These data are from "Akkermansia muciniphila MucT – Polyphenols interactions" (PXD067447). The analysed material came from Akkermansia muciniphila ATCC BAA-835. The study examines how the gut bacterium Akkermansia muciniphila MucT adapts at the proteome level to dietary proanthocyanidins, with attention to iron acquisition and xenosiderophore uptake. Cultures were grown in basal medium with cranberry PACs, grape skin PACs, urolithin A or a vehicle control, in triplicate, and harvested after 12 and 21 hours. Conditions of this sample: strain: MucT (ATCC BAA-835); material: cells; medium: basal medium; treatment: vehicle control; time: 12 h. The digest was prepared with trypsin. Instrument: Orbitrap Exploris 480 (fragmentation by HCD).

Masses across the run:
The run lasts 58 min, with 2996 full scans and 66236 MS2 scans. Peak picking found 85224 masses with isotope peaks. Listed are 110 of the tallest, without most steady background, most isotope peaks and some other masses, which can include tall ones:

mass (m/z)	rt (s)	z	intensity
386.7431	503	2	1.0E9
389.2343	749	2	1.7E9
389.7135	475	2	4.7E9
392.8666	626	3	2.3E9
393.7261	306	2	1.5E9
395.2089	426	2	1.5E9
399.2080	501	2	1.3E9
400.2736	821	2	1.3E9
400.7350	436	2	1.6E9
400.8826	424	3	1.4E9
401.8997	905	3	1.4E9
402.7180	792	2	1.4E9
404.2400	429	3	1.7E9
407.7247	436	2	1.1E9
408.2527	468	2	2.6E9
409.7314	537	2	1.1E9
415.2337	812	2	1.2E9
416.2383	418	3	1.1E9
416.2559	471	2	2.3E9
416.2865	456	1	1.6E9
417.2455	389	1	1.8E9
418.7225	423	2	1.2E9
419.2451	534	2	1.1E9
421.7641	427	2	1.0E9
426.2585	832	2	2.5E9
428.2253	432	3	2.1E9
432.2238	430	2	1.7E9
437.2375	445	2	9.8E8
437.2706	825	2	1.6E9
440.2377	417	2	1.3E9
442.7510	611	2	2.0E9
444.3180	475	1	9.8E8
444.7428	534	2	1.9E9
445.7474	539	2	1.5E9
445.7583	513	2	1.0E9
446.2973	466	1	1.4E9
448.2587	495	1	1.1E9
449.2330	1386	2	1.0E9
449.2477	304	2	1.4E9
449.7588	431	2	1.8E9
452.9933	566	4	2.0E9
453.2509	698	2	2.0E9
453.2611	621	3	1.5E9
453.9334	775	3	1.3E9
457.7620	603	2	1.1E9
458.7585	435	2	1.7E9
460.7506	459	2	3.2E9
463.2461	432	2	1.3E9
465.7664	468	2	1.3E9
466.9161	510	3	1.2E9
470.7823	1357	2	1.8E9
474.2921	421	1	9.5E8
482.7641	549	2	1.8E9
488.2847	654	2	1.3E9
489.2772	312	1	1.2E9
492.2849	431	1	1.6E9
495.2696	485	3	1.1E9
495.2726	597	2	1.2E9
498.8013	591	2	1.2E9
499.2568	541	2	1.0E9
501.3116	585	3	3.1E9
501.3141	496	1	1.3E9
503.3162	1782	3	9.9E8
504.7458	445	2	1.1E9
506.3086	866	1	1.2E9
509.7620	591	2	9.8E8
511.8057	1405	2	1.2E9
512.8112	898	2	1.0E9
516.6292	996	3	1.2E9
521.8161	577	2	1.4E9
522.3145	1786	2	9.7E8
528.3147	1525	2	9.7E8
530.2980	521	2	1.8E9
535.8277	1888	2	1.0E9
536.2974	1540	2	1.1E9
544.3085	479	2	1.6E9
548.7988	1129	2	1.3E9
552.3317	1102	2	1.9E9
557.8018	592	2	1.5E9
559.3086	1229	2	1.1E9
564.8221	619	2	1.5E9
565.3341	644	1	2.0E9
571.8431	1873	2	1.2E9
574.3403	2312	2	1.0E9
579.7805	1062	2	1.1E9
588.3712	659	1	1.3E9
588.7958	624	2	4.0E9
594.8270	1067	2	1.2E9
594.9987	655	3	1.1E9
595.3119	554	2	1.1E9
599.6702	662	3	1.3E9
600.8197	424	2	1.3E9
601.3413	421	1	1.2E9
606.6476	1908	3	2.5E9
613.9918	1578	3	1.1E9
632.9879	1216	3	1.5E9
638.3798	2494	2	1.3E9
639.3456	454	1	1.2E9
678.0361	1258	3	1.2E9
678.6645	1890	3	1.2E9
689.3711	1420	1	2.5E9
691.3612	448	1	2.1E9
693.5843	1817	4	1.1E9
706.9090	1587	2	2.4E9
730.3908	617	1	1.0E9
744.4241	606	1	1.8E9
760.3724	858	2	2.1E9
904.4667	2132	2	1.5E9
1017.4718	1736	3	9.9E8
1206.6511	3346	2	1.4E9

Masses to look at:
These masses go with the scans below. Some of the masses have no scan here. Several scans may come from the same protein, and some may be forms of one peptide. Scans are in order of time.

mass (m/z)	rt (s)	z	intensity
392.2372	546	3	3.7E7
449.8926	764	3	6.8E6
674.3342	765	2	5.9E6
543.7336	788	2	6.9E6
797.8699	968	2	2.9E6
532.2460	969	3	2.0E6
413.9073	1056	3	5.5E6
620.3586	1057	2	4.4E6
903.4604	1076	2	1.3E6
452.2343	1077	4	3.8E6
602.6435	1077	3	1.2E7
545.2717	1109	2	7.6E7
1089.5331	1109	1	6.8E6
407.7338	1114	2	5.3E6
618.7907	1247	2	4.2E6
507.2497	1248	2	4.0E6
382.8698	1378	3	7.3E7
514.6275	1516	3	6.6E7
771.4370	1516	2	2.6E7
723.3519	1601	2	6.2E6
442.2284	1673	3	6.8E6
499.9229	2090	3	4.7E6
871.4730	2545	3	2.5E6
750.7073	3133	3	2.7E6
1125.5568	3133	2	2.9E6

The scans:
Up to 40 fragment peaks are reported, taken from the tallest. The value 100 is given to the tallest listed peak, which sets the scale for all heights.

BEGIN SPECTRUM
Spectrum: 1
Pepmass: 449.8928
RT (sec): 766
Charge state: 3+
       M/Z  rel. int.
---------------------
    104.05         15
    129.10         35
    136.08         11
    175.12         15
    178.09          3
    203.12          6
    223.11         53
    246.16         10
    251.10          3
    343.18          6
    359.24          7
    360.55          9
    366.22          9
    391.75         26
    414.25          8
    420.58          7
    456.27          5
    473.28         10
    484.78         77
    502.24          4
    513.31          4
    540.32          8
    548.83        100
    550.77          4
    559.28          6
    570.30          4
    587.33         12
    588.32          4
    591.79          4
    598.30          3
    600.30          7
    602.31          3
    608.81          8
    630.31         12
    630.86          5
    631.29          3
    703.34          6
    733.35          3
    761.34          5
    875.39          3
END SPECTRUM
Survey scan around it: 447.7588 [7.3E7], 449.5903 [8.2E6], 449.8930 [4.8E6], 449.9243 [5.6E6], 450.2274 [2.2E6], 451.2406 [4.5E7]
Identified fragments: 175.12 y(1), 246.16 y(2), 359.24 y(3), 473.28 y(4), 587.33 y(5), 559.28 y(9)^2, 608.81 y(10)^2, 502.24 b(4), 630.31 b(5), 761.34 b(6), 875.39 b(7), 570.30 y(5)-NH3, 550.77 y(9)-NH3^2, 600.30 y(10)-NH3^2, 203.12 a(2), 602.31 a(5), 733.35 a(6), 104.05 imm. M
Suggested sequence: MVRDQMNNIAR (confidence 99%)
Protein: Uncharacterized protein (Amuc_0231, B2UMC5)

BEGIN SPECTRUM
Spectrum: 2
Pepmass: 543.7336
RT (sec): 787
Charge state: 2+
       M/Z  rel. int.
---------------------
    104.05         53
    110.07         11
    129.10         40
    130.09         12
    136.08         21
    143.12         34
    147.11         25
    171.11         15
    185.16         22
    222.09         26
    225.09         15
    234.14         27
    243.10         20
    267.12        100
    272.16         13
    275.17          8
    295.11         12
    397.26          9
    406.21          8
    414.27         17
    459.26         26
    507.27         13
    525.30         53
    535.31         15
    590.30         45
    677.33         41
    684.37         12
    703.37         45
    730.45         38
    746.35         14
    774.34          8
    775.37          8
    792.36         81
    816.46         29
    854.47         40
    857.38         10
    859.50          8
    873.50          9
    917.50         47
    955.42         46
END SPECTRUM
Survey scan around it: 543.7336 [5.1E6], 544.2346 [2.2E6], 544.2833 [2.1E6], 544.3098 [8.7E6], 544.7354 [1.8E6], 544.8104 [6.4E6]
Identified fragments: 147.11 y(1), 275.17 y(2), 406.21 y(3), 590.30 y(5), 677.33 y(6), 792.36 y(7), 955.42 y(8), 295.11 b(2), 129.10 y(1)-H2O, 130.09 y(1)-NH3, 774.34 y(7)-H2O, 267.12 a(2), 104.05 imm. M, 136.08 imm. Y
Suggested sequence: MYDSPSMQK (confidence 99%)
Protein: Uncharacterized protein (Amuc_0231, B2UMC5)
Another precursor seems to contribute: GLTITRPDSK, charge 2, m/z 544.31; its peaks: 171.11 b(2), 234.14 y(2), 272.16 b(3), 703.37 y(6), 816.46 y(7), 854.47 b(8), 917.50 y(8)

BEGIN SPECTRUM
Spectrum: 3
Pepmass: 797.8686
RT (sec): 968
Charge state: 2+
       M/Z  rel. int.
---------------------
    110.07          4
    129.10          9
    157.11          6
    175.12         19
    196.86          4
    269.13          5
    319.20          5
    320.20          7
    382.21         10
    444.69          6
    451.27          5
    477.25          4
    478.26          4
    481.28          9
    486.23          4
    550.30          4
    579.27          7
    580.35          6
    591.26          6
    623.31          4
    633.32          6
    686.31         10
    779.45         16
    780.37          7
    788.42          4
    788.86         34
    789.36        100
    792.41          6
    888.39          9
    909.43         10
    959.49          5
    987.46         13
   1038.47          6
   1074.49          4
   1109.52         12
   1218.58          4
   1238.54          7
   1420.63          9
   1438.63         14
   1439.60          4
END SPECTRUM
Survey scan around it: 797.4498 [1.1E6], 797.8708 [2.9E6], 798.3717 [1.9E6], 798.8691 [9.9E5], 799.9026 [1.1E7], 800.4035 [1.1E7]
Identified fragments: 175.12 y(1), 909.43 y(9), 1038.47 y(10), 1109.52 y(11), 1238.54 y(12), 1438.63 y(14), 486.23 b(4), 686.31 b(6), 888.39 b(8), 444.69 b(8)^2, 987.46 b(9), 1074.49 b(10), 1420.63 b(14), 157.11 y(1)-H2O, 591.26 y(6)-NH3, 788.86 p-H2O^2, 789.36 p-NH3^2
Suggested sequence: RAEEAEMAVSGSMAR (confidence 99%)
Protein: Uncharacterized protein (Amuc_0231, B2UMC5)

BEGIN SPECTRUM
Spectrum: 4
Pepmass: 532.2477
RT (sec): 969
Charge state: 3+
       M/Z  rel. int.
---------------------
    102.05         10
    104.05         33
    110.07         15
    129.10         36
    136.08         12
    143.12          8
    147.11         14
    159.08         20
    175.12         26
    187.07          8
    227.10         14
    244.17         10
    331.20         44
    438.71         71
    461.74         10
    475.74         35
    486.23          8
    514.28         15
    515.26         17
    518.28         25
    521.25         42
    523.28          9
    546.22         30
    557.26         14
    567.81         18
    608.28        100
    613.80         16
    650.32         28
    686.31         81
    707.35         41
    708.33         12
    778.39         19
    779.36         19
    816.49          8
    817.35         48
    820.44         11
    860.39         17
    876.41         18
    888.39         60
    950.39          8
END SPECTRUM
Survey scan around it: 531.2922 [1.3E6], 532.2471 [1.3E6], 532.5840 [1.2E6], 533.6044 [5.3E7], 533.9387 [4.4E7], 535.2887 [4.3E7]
Same neutral mass as scan 3, at another charge and at about the same time. The peaks in common include that scan's b(4), b(6), b(8) and y(1).
Identified fragments: 175.12 y(1), 521.25 y(5), 608.28 y(6), 707.35 y(7), 778.39 y(8), 486.23 b(4), 557.26 b(5), 686.31 b(6), 817.35 b(7), 888.39 b(8), 860.39 a(8), 102.05 imm. E, 104.05 imm. M
Suggested sequence: RAEEAEMAVSGSMAR (confidence 99%)
Protein: Uncharacterized protein (Amuc_0231, B2UMC5)

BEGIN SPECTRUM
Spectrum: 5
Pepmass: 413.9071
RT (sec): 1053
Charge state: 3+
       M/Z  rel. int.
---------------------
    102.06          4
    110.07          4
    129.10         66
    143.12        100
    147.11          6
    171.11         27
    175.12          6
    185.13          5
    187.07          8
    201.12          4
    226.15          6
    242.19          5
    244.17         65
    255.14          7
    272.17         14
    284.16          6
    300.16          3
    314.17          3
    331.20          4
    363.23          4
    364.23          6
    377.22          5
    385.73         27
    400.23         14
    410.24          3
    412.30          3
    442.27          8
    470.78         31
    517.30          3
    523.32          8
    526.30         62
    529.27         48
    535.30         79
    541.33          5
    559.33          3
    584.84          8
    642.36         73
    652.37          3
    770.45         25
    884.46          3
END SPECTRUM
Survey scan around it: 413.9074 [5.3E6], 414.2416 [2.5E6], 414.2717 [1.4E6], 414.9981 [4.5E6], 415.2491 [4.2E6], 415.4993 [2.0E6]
Identified fragments: 175.12 y(1), 272.17 y(2), 400.23 y(3), 529.27 y(4), 642.36 y(5), 770.45 y(6), 385.73 y(6)^2, 442.27 y(7)^2, 470.78 y(8)^2, 535.30 y(9)^2, 584.84 y(10)^2, 171.11 b(2), 255.14 y(2)-NH3, 377.22 y(6)-NH3^2, 526.30 y(9)-H2O^2, 143.12 a(2), 187.07 int. EG, 242.19 int. LK, 102.06 imm. E
Suggested sequence: AVEGLKIEQPR (confidence 99%)
Protein: Uncharacterized protein (Amuc_0231, B2UMC5)

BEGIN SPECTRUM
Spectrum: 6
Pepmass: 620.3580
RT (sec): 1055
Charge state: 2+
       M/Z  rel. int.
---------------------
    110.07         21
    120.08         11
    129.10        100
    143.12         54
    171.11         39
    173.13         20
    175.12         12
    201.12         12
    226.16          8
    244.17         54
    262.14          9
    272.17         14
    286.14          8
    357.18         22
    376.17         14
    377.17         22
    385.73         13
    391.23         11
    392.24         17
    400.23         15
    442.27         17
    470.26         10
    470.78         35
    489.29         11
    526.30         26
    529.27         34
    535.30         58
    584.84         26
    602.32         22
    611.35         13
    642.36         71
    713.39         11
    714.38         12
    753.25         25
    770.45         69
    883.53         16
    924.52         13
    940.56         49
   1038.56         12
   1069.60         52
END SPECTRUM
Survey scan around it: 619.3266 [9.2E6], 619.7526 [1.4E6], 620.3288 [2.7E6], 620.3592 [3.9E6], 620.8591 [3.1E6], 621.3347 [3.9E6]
The same neutral mass as scan 5, at another charge and at about the same time. Shared peaks include scan 5's y(4), y(5), y(6), y(6)^2, y(7)^2, y(8)^2, y(9)^2 and y(10)^2.
Identified fragments: 175.12 y(1), 272.17 y(2), 400.23 y(3), 529.27 y(4), 642.36 y(5), 770.45 y(6), 385.73 y(6)^2, 883.53 y(7), 442.27 y(7)^2, 940.56 y(8), 470.78 y(8)^2, 1069.60 y(9), 535.30 y(9)^2, 584.84 y(10)^2, 171.11 b(2), 357.18 b(4), 470.26 b(5), 526.30 y(9)-H2O^2, 143.12 a(2), 611.35 p-H2O^2, 286.14 int. VEG
Suggested sequence: AVEGLKIEQPR (confidence 99%)
Protein: Uncharacterized protein (Amuc_0231, B2UMC5)

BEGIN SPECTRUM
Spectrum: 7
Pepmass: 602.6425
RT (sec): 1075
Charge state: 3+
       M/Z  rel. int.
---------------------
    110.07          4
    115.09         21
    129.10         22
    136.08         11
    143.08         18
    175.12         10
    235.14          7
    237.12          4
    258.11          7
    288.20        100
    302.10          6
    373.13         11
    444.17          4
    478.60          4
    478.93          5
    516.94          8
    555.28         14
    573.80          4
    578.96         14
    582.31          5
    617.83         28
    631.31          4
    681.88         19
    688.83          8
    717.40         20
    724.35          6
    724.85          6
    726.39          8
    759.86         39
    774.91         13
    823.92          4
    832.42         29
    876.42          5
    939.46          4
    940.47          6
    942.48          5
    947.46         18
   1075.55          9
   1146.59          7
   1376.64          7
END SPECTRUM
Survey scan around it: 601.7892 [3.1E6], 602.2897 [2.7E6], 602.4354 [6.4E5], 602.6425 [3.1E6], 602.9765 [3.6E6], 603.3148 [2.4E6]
Identified fragments: 175.12 y(1), 288.20 y(2), 582.31 y(9)^2, 617.83 y(10)^2, 681.88 y(11)^2, 717.40 y(12)^2, 774.91 y(13)^2, 516.94 y(13)^3, 832.42 y(14)^2, 555.28 y(14)^3, 578.96 y(15)^3, 143.08 b(2), 258.11 b(3), 373.13 b(4), 444.17 b(5), 759.86 b(14)^2, 1146.59 y(9)-NH3, 573.80 y(9)-NH3^2, 823.92 y(14)-NH3^2, 115.09 a(2), 302.10 int. ADD, 136.08 imm. Y
Suggested sequence: AADDAKAENVRVYDLR (confidence 99%)
Protein: Ribosomal silencing factor RsfS (rsfS, B2UMY0)

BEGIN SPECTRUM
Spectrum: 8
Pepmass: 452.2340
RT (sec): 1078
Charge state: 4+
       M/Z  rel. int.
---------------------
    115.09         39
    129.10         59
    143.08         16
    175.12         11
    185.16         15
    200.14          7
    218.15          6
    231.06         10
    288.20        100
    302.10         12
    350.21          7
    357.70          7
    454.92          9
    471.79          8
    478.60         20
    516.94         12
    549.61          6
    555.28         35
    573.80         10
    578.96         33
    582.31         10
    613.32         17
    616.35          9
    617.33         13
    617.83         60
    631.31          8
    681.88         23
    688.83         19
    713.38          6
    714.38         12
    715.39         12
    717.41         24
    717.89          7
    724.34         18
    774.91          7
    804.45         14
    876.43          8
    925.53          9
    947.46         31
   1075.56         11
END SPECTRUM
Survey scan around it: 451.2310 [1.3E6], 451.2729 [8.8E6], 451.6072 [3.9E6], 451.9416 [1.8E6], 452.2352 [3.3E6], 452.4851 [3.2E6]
Same neutral mass as scan 7, at another charge and at about the same time. The peaks in common include scan 7's y(2), y(9)^2, y(10)^2, y(11)^2, y(13)^2, y(13)^3, y(14)^3 and y(15)^3.
Identified fragments: 175.12 y(1), 288.20 y(2), 582.31 y(9)^2, 617.83 y(10)^2, 681.88 y(11)^2, 454.92 y(11)^3, 478.60 y(12)^3, 774.91 y(13)^2, 516.94 y(13)^3, 555.28 y(14)^3, 578.96 y(15)^3, 143.08 b(2), 573.80 y(9)-NH3^2, 115.09 a(2), 200.14 int. AK, 231.06 int. DD, 302.10 int. ADD
Suggested sequence: AADDAKAENVRVYDLR (confidence 99%)
Protein: Ribosomal silencing factor RsfS (rsfS, B2UMY0)

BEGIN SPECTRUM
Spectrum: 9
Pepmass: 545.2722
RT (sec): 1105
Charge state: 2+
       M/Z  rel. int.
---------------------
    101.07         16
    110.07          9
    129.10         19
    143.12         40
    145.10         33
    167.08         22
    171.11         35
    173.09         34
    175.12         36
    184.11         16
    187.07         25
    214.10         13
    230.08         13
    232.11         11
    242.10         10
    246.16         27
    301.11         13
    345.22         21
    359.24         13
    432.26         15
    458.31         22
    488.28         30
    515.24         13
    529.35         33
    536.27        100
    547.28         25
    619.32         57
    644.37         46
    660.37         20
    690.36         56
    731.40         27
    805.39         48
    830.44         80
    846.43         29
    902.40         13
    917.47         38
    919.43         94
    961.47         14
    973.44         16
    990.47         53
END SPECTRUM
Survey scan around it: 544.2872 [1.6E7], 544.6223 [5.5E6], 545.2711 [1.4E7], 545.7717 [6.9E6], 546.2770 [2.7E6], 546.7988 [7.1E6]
Identified fragments: 175.12 y(1), 246.16 y(2), 359.24 y(3), 488.28 y(4), 619.32 y(5), 690.36 y(6), 805.39 y(7), 919.43 y(8), 990.47 y(9), 171.11 b(2), 902.40 y(8)-NH3, 973.44 y(9)-NH3, 143.12 a(2), 536.27 p-H2O^2, 187.07 int. DA, 230.08 int. ND, 301.11 int. AND
Suggested sequence: VANDAMELAR (confidence 99%)
Protein: Ribosomal silencing factor RsfS (rsfS, B2UMY0)
Another precursor seems to contribute: TAADAIDSAVR, charge 2, m/z 545.28; its peaks: 173.09 b(2), 345.22 y(3), 432.26 y(4), 547.28 y(5), 660.37 y(6), 731.40 y(7), 846.43 y(8), 917.47 y(9)

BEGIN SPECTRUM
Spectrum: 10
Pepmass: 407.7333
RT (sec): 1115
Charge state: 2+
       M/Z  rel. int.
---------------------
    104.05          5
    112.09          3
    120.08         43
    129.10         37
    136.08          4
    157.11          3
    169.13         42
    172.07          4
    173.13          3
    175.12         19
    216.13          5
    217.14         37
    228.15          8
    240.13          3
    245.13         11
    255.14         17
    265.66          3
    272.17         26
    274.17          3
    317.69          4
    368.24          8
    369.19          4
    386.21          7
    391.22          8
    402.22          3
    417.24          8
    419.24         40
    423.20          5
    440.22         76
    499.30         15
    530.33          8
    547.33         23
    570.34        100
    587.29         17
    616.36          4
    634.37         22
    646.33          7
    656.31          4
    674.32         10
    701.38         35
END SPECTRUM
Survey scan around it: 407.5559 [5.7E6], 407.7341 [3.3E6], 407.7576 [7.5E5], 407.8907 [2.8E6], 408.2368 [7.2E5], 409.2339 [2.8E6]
Identified fragments: 175.12 y(1), 272.17 y(2), 386.21 y(3), 499.30 y(4), 570.34 y(5), 701.38 y(6), 245.13 b(2), 157.11 y(1)-H2O, 255.14 y(2)-NH3, 369.19 y(3)-NH3, 217.14 a(2), 104.05 imm. M, 112.09 imm. R-NH3
Suggested sequence: LMALNPR (confidence 99%)
Protein: Uncharacterized protein (Amuc_0231, B2UMC5)
Another precursor seems to contribute: RAPDFSKFPR, charge 3, m/z 407.56; its peaks: 228.15 b(2), 419.24 y(3), 440.22 b(4), 547.33 y(4), 587.29 b(5), 634.37 y(5), 674.32 b(6)

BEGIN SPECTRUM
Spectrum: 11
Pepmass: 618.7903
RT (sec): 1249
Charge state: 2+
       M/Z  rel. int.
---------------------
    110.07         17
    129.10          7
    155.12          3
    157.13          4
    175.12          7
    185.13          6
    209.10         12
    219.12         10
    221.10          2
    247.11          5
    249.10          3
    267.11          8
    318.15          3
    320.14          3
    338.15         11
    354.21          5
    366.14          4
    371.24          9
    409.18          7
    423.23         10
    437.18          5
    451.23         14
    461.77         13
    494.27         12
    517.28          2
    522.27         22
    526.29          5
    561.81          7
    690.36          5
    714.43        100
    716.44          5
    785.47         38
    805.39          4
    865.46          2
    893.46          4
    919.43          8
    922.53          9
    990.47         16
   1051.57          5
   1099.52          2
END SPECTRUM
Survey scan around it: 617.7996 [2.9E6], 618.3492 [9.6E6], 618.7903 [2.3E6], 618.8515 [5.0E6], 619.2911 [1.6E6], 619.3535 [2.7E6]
Compared with scan 9, this peptide measures about 147.04 Da heavier. Shared peaks include scan 9's y(1), y(6), y(7), y(8) and y(9). Moved by the same mass: scan 9's b(2) to 318.15 (b(3) here).
Identified fragments: 175.12 y(1), 690.36 y(6), 805.39 y(7), 919.43 y(8), 990.47 y(9), 247.11 b(2), 318.15 b(3), 219.12 a(2)
Suggested sequence: M(ox)VANDAMELAR (confidence 90%)
Protein: Ribosomal silencing factor RsfS (rsfS, B2UMY0)
Another precursor seems to contribute: IAEHAPFVPVR, charge 2, m/z 618.35; its peaks: 185.13 b(2), 371.24 y(3), 451.23 b(4), 522.27 b(5), 714.43 y(6), 785.47 y(7), 865.46 b(8), 922.53 y(8), 1051.57 y(9)

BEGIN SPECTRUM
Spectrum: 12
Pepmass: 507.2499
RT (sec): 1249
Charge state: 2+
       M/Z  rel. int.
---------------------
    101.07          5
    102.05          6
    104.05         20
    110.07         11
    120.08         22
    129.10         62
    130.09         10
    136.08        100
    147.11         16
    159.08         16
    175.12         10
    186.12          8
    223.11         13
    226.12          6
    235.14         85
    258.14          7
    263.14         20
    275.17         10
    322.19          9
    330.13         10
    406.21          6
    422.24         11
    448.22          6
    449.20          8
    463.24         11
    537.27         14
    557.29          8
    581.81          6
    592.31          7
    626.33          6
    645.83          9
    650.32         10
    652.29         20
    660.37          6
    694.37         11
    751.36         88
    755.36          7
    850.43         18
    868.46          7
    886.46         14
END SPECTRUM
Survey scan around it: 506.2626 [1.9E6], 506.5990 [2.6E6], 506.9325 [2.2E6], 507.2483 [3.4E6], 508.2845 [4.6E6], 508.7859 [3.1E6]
Identified fragments: 147.11 y(1), 275.17 y(2), 422.24 y(3), 537.27 y(4), 652.29 y(5), 751.36 y(6), 850.43 y(7), 263.14 b(2), 129.10 y(1)-H2O, 130.09 y(1)-NH3, 258.14 y(2)-NH3, 235.14 a(2), 330.13 int. VDD, 101.07 imm. Q, 120.08 imm. F, 136.08 imm. Y
Suggested sequence: YVVDDFQK (confidence 99%)
Protein: Uncharacterized protein (Amuc_0231, B2UMC5)

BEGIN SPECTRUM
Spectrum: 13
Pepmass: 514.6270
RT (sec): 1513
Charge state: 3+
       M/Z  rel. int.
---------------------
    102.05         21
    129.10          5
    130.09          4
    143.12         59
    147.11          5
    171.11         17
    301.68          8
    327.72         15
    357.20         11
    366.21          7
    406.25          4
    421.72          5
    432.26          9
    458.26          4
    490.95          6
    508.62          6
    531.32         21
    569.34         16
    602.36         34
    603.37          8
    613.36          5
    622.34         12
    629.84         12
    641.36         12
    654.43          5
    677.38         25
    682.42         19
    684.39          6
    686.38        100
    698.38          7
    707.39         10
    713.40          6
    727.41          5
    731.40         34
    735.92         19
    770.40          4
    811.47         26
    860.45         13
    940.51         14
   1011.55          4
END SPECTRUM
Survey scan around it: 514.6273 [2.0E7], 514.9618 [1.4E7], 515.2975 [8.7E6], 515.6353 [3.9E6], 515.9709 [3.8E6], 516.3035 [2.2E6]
Identified fragments: 147.11 y(1), 432.26 y(3), 531.32 y(4), 602.36 y(5), 301.68 y(5)^2, 731.40 y(6), 366.21 y(6)^2, 860.45 y(7), 629.84 y(10)^2, 686.38 y(11)^2, 735.92 y(12)^2, 490.95 y(12)^3, 171.11 b(2), 569.34 b(5), 682.42 b(6), 811.47 b(7), 940.51 b(8), 1011.55 b(9), 698.38 b(12)^2, 129.10 y(1)-H2O, 130.09 y(1)-NH3, 713.40 y(6)-H2O, 357.20 y(6)-H2O^2, 421.72 y(7)-H2O^2, 677.38 y(11)-H2O^2, 727.41 y(12)-NH3^2, 143.12 a(2), 654.43 a(6), 508.62 p-H2O^3, 102.05 imm. E
Suggested sequence: AVIRELEEAVREK (confidence 99%)
Protein: Ribosomal silencing factor RsfS (rsfS, B2UMY0)

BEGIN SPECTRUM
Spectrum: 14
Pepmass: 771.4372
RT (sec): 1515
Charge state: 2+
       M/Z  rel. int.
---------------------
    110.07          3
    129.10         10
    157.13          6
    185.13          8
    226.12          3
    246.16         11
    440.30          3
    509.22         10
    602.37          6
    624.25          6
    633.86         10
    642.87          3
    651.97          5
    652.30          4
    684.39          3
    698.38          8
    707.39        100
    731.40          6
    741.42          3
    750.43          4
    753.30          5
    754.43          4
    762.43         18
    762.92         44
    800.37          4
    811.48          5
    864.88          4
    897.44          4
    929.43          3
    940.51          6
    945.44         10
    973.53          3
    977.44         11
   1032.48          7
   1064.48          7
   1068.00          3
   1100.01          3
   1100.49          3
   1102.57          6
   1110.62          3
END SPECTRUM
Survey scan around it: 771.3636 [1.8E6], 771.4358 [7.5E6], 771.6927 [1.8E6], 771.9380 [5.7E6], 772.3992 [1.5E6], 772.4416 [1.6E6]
The same neutral mass as scan 13, at another charge and at about the same time. Recurring here: that scan's b(7), b(8), b(12)^2, y(5) and y(6).
Identified fragments: 602.37 y(5), 731.40 y(6), 973.53 y(8), 1102.57 y(9), 440.30 b(4), 811.48 b(7), 940.51 b(8), 1110.62 b(10), 633.86 b(11)^2, 698.38 b(12)^2, 129.10 y(1)-H2O, 762.43 p-H2O^2, 762.92 p-NH3^2
Suggested sequence: AVIRELEEAVREK (confidence 99%)
Protein: Ribosomal silencing factor RsfS (rsfS, B2UMY0)

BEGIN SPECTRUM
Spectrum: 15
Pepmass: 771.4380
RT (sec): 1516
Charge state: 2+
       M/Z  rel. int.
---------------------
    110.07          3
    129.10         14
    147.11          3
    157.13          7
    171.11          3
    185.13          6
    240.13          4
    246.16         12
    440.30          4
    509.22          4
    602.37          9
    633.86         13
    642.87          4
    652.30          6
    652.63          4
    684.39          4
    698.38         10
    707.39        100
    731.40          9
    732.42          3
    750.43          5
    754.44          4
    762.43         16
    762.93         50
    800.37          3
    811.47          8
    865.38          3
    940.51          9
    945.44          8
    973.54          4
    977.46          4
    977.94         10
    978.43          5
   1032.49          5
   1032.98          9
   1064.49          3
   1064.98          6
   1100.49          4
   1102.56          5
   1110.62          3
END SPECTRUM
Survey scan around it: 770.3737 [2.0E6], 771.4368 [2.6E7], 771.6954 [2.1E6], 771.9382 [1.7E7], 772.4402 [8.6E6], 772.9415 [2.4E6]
Same precursor as scan 14 and at about the same time. Recurring here: scan 14's b(8), b(10), b(11)^2, b(12)^2, y(5), y(6), y(8) and y(9).
Identified fragments: 147.11 y(1), 602.37 y(5), 731.40 y(6), 973.54 y(8), 1102.56 y(9), 171.11 b(2), 440.30 b(4), 811.47 b(7), 940.51 b(8), 1110.62 b(10), 633.86 b(11)^2, 698.38 b(12)^2, 129.10 y(1)-H2O, 762.43 p-H2O^2, 762.93 p-NH3^2
Suggested sequence: AVIRELEEAVREK (confidence 99%)
Protein: Ribosomal silencing factor RsfS (rsfS, B2UMY0)

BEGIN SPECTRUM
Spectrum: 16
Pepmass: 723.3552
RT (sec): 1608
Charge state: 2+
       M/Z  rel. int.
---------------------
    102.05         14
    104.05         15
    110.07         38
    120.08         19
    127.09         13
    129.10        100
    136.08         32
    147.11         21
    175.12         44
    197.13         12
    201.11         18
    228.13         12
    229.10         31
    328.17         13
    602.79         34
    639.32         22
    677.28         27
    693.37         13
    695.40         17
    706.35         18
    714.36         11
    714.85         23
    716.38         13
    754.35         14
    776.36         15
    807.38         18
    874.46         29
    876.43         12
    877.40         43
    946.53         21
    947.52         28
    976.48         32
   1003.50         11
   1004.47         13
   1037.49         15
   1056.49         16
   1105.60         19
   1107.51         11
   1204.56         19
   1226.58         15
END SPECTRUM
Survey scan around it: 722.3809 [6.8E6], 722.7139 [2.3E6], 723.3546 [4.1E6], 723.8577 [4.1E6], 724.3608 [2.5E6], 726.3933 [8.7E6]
Identified fragments: 175.12 y(1), 639.32 y(5), 754.35 y(6), 807.38 b(7), 1037.49 b(9), 1056.49 y(8)-NH3, 1226.58 y(10)-NH3, 714.36 p-H2O^2, 714.85 p-NH3^2, 104.05 imm. M, 136.08 imm. Y
Suggested sequence: AMGLYRDVMYAR (confidence 90%)
Protein: Uncharacterized protein (Amuc_0231, B2UMC5)

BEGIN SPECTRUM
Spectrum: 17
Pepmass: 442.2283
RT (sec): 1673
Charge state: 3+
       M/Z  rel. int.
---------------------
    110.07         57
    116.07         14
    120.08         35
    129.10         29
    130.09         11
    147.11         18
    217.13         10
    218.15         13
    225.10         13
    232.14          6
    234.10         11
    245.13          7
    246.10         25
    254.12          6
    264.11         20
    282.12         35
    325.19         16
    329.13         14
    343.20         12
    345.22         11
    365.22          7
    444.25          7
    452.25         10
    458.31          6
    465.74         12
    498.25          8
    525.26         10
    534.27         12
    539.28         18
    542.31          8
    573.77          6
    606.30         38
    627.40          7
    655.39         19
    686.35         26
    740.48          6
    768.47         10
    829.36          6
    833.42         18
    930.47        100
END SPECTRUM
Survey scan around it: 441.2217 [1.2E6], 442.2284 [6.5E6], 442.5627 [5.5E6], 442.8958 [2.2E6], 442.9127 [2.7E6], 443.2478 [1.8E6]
Identified fragments: 147.11 y(1), 218.15 y(2), 365.22 y(3), 452.25 y(4), 539.28 y(5), 686.35 y(6), 833.42 y(7), 930.47 y(8), 465.74 y(8)^2, 534.27 y(9)^2, 606.30 y(11)^2, 129.10 y(1)-H2O, 130.09 y(1)-NH3, 525.26 y(9)-H2O^2, 217.13 int. PF-CO, 225.10 int. SH, 245.13 int. PF, 264.11 int. GSH-H2O, 282.12 int. GSH, 110.07 imm. H, 120.08 imm. F
Suggested sequence: LGSHPFFSSFAK (confidence 99%)
Protein: Diadenylate cyclase (dacA, B2UNC7)

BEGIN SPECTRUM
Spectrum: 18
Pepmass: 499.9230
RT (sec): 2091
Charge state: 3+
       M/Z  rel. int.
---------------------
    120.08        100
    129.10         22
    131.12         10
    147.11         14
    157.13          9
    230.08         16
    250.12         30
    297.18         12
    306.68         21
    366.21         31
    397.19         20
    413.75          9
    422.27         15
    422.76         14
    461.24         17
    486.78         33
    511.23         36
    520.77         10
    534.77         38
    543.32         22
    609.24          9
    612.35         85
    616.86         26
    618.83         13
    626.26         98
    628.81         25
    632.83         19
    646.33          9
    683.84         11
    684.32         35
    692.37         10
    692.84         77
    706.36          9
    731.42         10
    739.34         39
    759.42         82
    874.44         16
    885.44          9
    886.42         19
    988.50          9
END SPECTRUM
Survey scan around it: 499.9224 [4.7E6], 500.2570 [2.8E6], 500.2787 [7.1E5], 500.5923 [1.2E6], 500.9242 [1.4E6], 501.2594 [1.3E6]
Identified fragments: 147.11 y(1), 250.12 y(2), 397.19 y(3), 511.23 y(4), 626.26 y(5), 739.34 y(6), 886.42 y(7), 628.81 y(10)^2, 692.84 y(11)^2, 612.35 b(5), 306.68 b(5)^2, 759.42 b(6), 129.10 y(1)-H2O, 609.24 y(5)-NH3, 684.32 y(11)-NH3^2, 731.42 a(6), 230.08 int. DN, 120.08 imm. F
Suggested sequence: LQRVDFLDNFCK (confidence 99%)
Protein: Diadenylate cyclase (dacA, B2UNC7)

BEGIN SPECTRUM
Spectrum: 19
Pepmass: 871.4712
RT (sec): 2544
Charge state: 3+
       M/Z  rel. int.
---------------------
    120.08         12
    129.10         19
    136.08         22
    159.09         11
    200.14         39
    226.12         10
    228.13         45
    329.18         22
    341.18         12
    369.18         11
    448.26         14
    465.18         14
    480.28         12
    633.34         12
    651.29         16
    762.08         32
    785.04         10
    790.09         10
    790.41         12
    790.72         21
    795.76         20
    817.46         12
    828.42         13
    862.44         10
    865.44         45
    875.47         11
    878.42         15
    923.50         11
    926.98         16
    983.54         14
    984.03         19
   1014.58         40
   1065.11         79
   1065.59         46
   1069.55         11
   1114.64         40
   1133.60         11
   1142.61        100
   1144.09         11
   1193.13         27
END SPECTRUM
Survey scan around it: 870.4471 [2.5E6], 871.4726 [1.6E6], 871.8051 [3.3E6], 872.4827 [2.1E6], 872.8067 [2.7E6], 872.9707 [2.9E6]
Identified fragments: 651.29 y(6), 878.42 y(8), 1142.61 y(20)^2, 762.08 y(20)^3, 1193.13 y(21)^2, 795.76 y(21)^3, 228.13 b(2), 329.18 b(3), 129.10 y(1)-H2O, 1133.60 y(20)-H2O^2, 200.14 a(2)
Suggested sequence: NLTPEQLKGRLEELLNISSSNEK (confidence 60%); else something unlisted (confidence 40%)
Protein: Diadenylate cyclase (dacA, B2UNC7), if the peptide is right

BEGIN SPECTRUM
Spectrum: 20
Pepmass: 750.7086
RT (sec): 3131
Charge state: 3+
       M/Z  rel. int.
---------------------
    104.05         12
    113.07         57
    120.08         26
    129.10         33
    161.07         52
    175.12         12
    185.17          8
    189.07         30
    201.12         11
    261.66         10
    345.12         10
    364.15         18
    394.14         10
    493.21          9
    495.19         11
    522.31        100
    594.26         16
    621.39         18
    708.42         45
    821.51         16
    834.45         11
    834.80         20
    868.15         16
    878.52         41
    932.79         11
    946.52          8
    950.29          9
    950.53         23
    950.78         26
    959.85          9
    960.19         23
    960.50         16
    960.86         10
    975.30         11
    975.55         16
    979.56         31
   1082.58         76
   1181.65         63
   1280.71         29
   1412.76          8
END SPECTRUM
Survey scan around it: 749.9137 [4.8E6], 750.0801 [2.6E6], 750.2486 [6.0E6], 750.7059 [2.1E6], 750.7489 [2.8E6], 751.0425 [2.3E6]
Identified fragments: 175.12 y(1), 522.31 y(4), 261.66 y(4)^2, 621.39 y(5), 708.42 y(6), 878.52 y(8), 979.56 y(9), 1082.58 y(10), 1181.65 y(11), 1280.71 y(12), 189.07 b(2), 345.12 b(4)-H2O, 161.07 a(2), 201.12 int. SL, 364.15 int. TDF, 394.14 int. DFM, 493.21 int. DFMV, 495.19 int. TDFM, 104.05 imm. M, 120.08 imm. F
Suggested sequence: GMSSLTDFMVVCTGLSVPHLR (confidence 99%)
Protein: Ribosomal silencing factor RsfS (rsfS, B2UMY0)

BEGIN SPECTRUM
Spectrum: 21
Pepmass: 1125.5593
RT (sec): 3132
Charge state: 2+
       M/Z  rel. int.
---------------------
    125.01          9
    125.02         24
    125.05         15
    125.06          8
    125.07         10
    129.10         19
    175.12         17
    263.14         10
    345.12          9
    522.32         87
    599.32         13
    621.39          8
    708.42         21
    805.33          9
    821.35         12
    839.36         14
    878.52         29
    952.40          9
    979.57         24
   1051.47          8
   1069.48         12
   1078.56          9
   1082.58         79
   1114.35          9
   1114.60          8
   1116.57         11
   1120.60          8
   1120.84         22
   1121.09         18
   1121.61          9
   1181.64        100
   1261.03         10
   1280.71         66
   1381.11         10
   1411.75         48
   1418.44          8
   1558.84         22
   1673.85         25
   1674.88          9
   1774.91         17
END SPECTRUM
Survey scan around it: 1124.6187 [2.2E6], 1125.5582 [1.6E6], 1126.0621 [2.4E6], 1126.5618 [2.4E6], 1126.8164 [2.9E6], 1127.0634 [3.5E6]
Same neutral mass as scan 20, at another charge and at about the same time. The peaks in common include scan 20's y(4), y(5), y(6), y(8), y(9), y(10), y(11) and y(12).
Identified fragments: 175.12 y(1), 522.32 y(4), 621.39 y(5), 708.42 y(6), 878.52 y(8), 979.57 y(9), 1082.58 y(10), 1181.64 y(11), 1280.71 y(12), 1411.75 y(13), 1558.84 y(14), 1673.85 y(15), 1774.91 y(16), 839.36 b(8), 1069.48 b(10), 345.12 b(4)-H2O, 821.35 b(8)-H2O, 952.40 b(9)-H2O, 1051.47 b(10)-H2O, 1116.57 p-H2O^2
Suggested sequence: GMSSLTDFMVVCTGLSVPHLR (confidence 99%)
Protein: Ribosomal silencing factor RsfS (rsfS, B2UMY0)

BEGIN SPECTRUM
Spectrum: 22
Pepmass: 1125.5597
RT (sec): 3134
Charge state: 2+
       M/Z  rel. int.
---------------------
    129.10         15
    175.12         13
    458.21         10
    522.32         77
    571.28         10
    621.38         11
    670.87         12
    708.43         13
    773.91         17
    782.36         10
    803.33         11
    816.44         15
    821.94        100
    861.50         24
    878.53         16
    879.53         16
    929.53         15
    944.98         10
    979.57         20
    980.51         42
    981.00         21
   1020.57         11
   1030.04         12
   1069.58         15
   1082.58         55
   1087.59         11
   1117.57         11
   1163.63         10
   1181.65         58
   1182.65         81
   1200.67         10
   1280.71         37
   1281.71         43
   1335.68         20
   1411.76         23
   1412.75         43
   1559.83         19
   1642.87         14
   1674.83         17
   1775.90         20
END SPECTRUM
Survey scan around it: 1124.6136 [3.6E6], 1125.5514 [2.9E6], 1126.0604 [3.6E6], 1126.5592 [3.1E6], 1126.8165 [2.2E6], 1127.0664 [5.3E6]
The same precursor as scan 21 and at about the same time. Recurring here: scan 21's y(4), y(5), y(8), y(9), y(10), y(11), y(12) and y(13).
Identified fragments: 175.12 y(1), 522.32 y(4), 621.38 y(5), 878.53 y(8), 979.57 y(9), 1082.58 y(10), 1181.65 y(11), 1280.71 y(12), 1411.76 y(13), 1163.63 y(11)-H2O, 458.21 b(5)-H2O, 879.53 y(8)+i, 1182.65 y(11)+i, 1281.71 y(12)+i
Suggested sequence: GMSSLTDFMVVCTGLSVPHLR (confidence 99%)
Protein: Ribosomal silencing factor RsfS (rsfS, B2UMY0)

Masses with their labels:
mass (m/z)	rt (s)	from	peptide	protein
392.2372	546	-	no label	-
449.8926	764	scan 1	MVRDQMNNIAR	Uncharacterized protein (B2UMC5)
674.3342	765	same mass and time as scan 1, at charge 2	MVRDQMNNIAR	Uncharacterized protein (B2UMC5)
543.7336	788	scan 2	MYDSPSMQK	Uncharacterized protein (B2UMC5)
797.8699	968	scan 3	RAEEAEMAVSGSMAR	Uncharacterized protein (B2UMC5)
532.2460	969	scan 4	RAEEAEMAVSGSMAR	Uncharacterized protein (B2UMC5)
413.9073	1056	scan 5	AVEGLKIEQPR	Uncharacterized protein (B2UMC5)
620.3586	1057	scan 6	AVEGLKIEQPR	Uncharacterized protein (B2UMC5)
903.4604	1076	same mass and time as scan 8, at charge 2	AADDAKAENVRVYDLR	rsfS
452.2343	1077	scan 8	AADDAKAENVRVYDLR	rsfS
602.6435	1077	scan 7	AADDAKAENVRVYDLR	rsfS
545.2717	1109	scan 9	VANDAMELAR	rsfS
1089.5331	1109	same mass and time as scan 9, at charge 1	VANDAMELAR	rsfS
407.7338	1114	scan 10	LMALNPR	Uncharacterized protein (B2UMC5)
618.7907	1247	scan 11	M(ox)VANDAMELAR	rsfS
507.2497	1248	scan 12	YVVDDFQK	Uncharacterized protein (B2UMC5)
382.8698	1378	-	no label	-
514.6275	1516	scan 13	AVIRELEEAVREK	rsfS
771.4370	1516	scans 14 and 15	AVIRELEEAVREK	rsfS
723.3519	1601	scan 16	AMGLYRDVMYAR	Uncharacterized protein (B2UMC5)
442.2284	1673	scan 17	LGSHPFFSSFAK	dacA
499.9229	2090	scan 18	LQRVDFLDNFCK	dacA
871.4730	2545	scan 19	NLTPEQLKGRLEELLNISSSNEK (uncertain)	dacA, if the peptide is right
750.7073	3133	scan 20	GMSSLTDFMVVCTGLSVPHLR	rsfS
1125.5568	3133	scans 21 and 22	GMSSLTDFMVVCTGLSVPHLR	rsfS

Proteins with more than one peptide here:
- Scans 1, 2, 3, 4, 5, 6, 10, 12 and 16: 7 peptides of Uncharacterized protein (Amuc_0231, B2UMC5). These scans cover residues 104-110, 219-229, 275-294, 351-358, 376-390 and 407-418 of its 418 residues.
- Scans 7, 8, 9, 11, 13, 14, 15, 20, 21 and 22: 5 peptides of Ribosomal silencing factor RsfS (rsfS, B2UMY0). These scans cover residues 1-11 and 16-65 of its 116 residues.
- Scans 17 and 18: 2 peptides of Diadenylate cyclase (dacA, B2UNC7). These scans cover residues 121-144 of its 291 residues. Scan 19 may belong here too.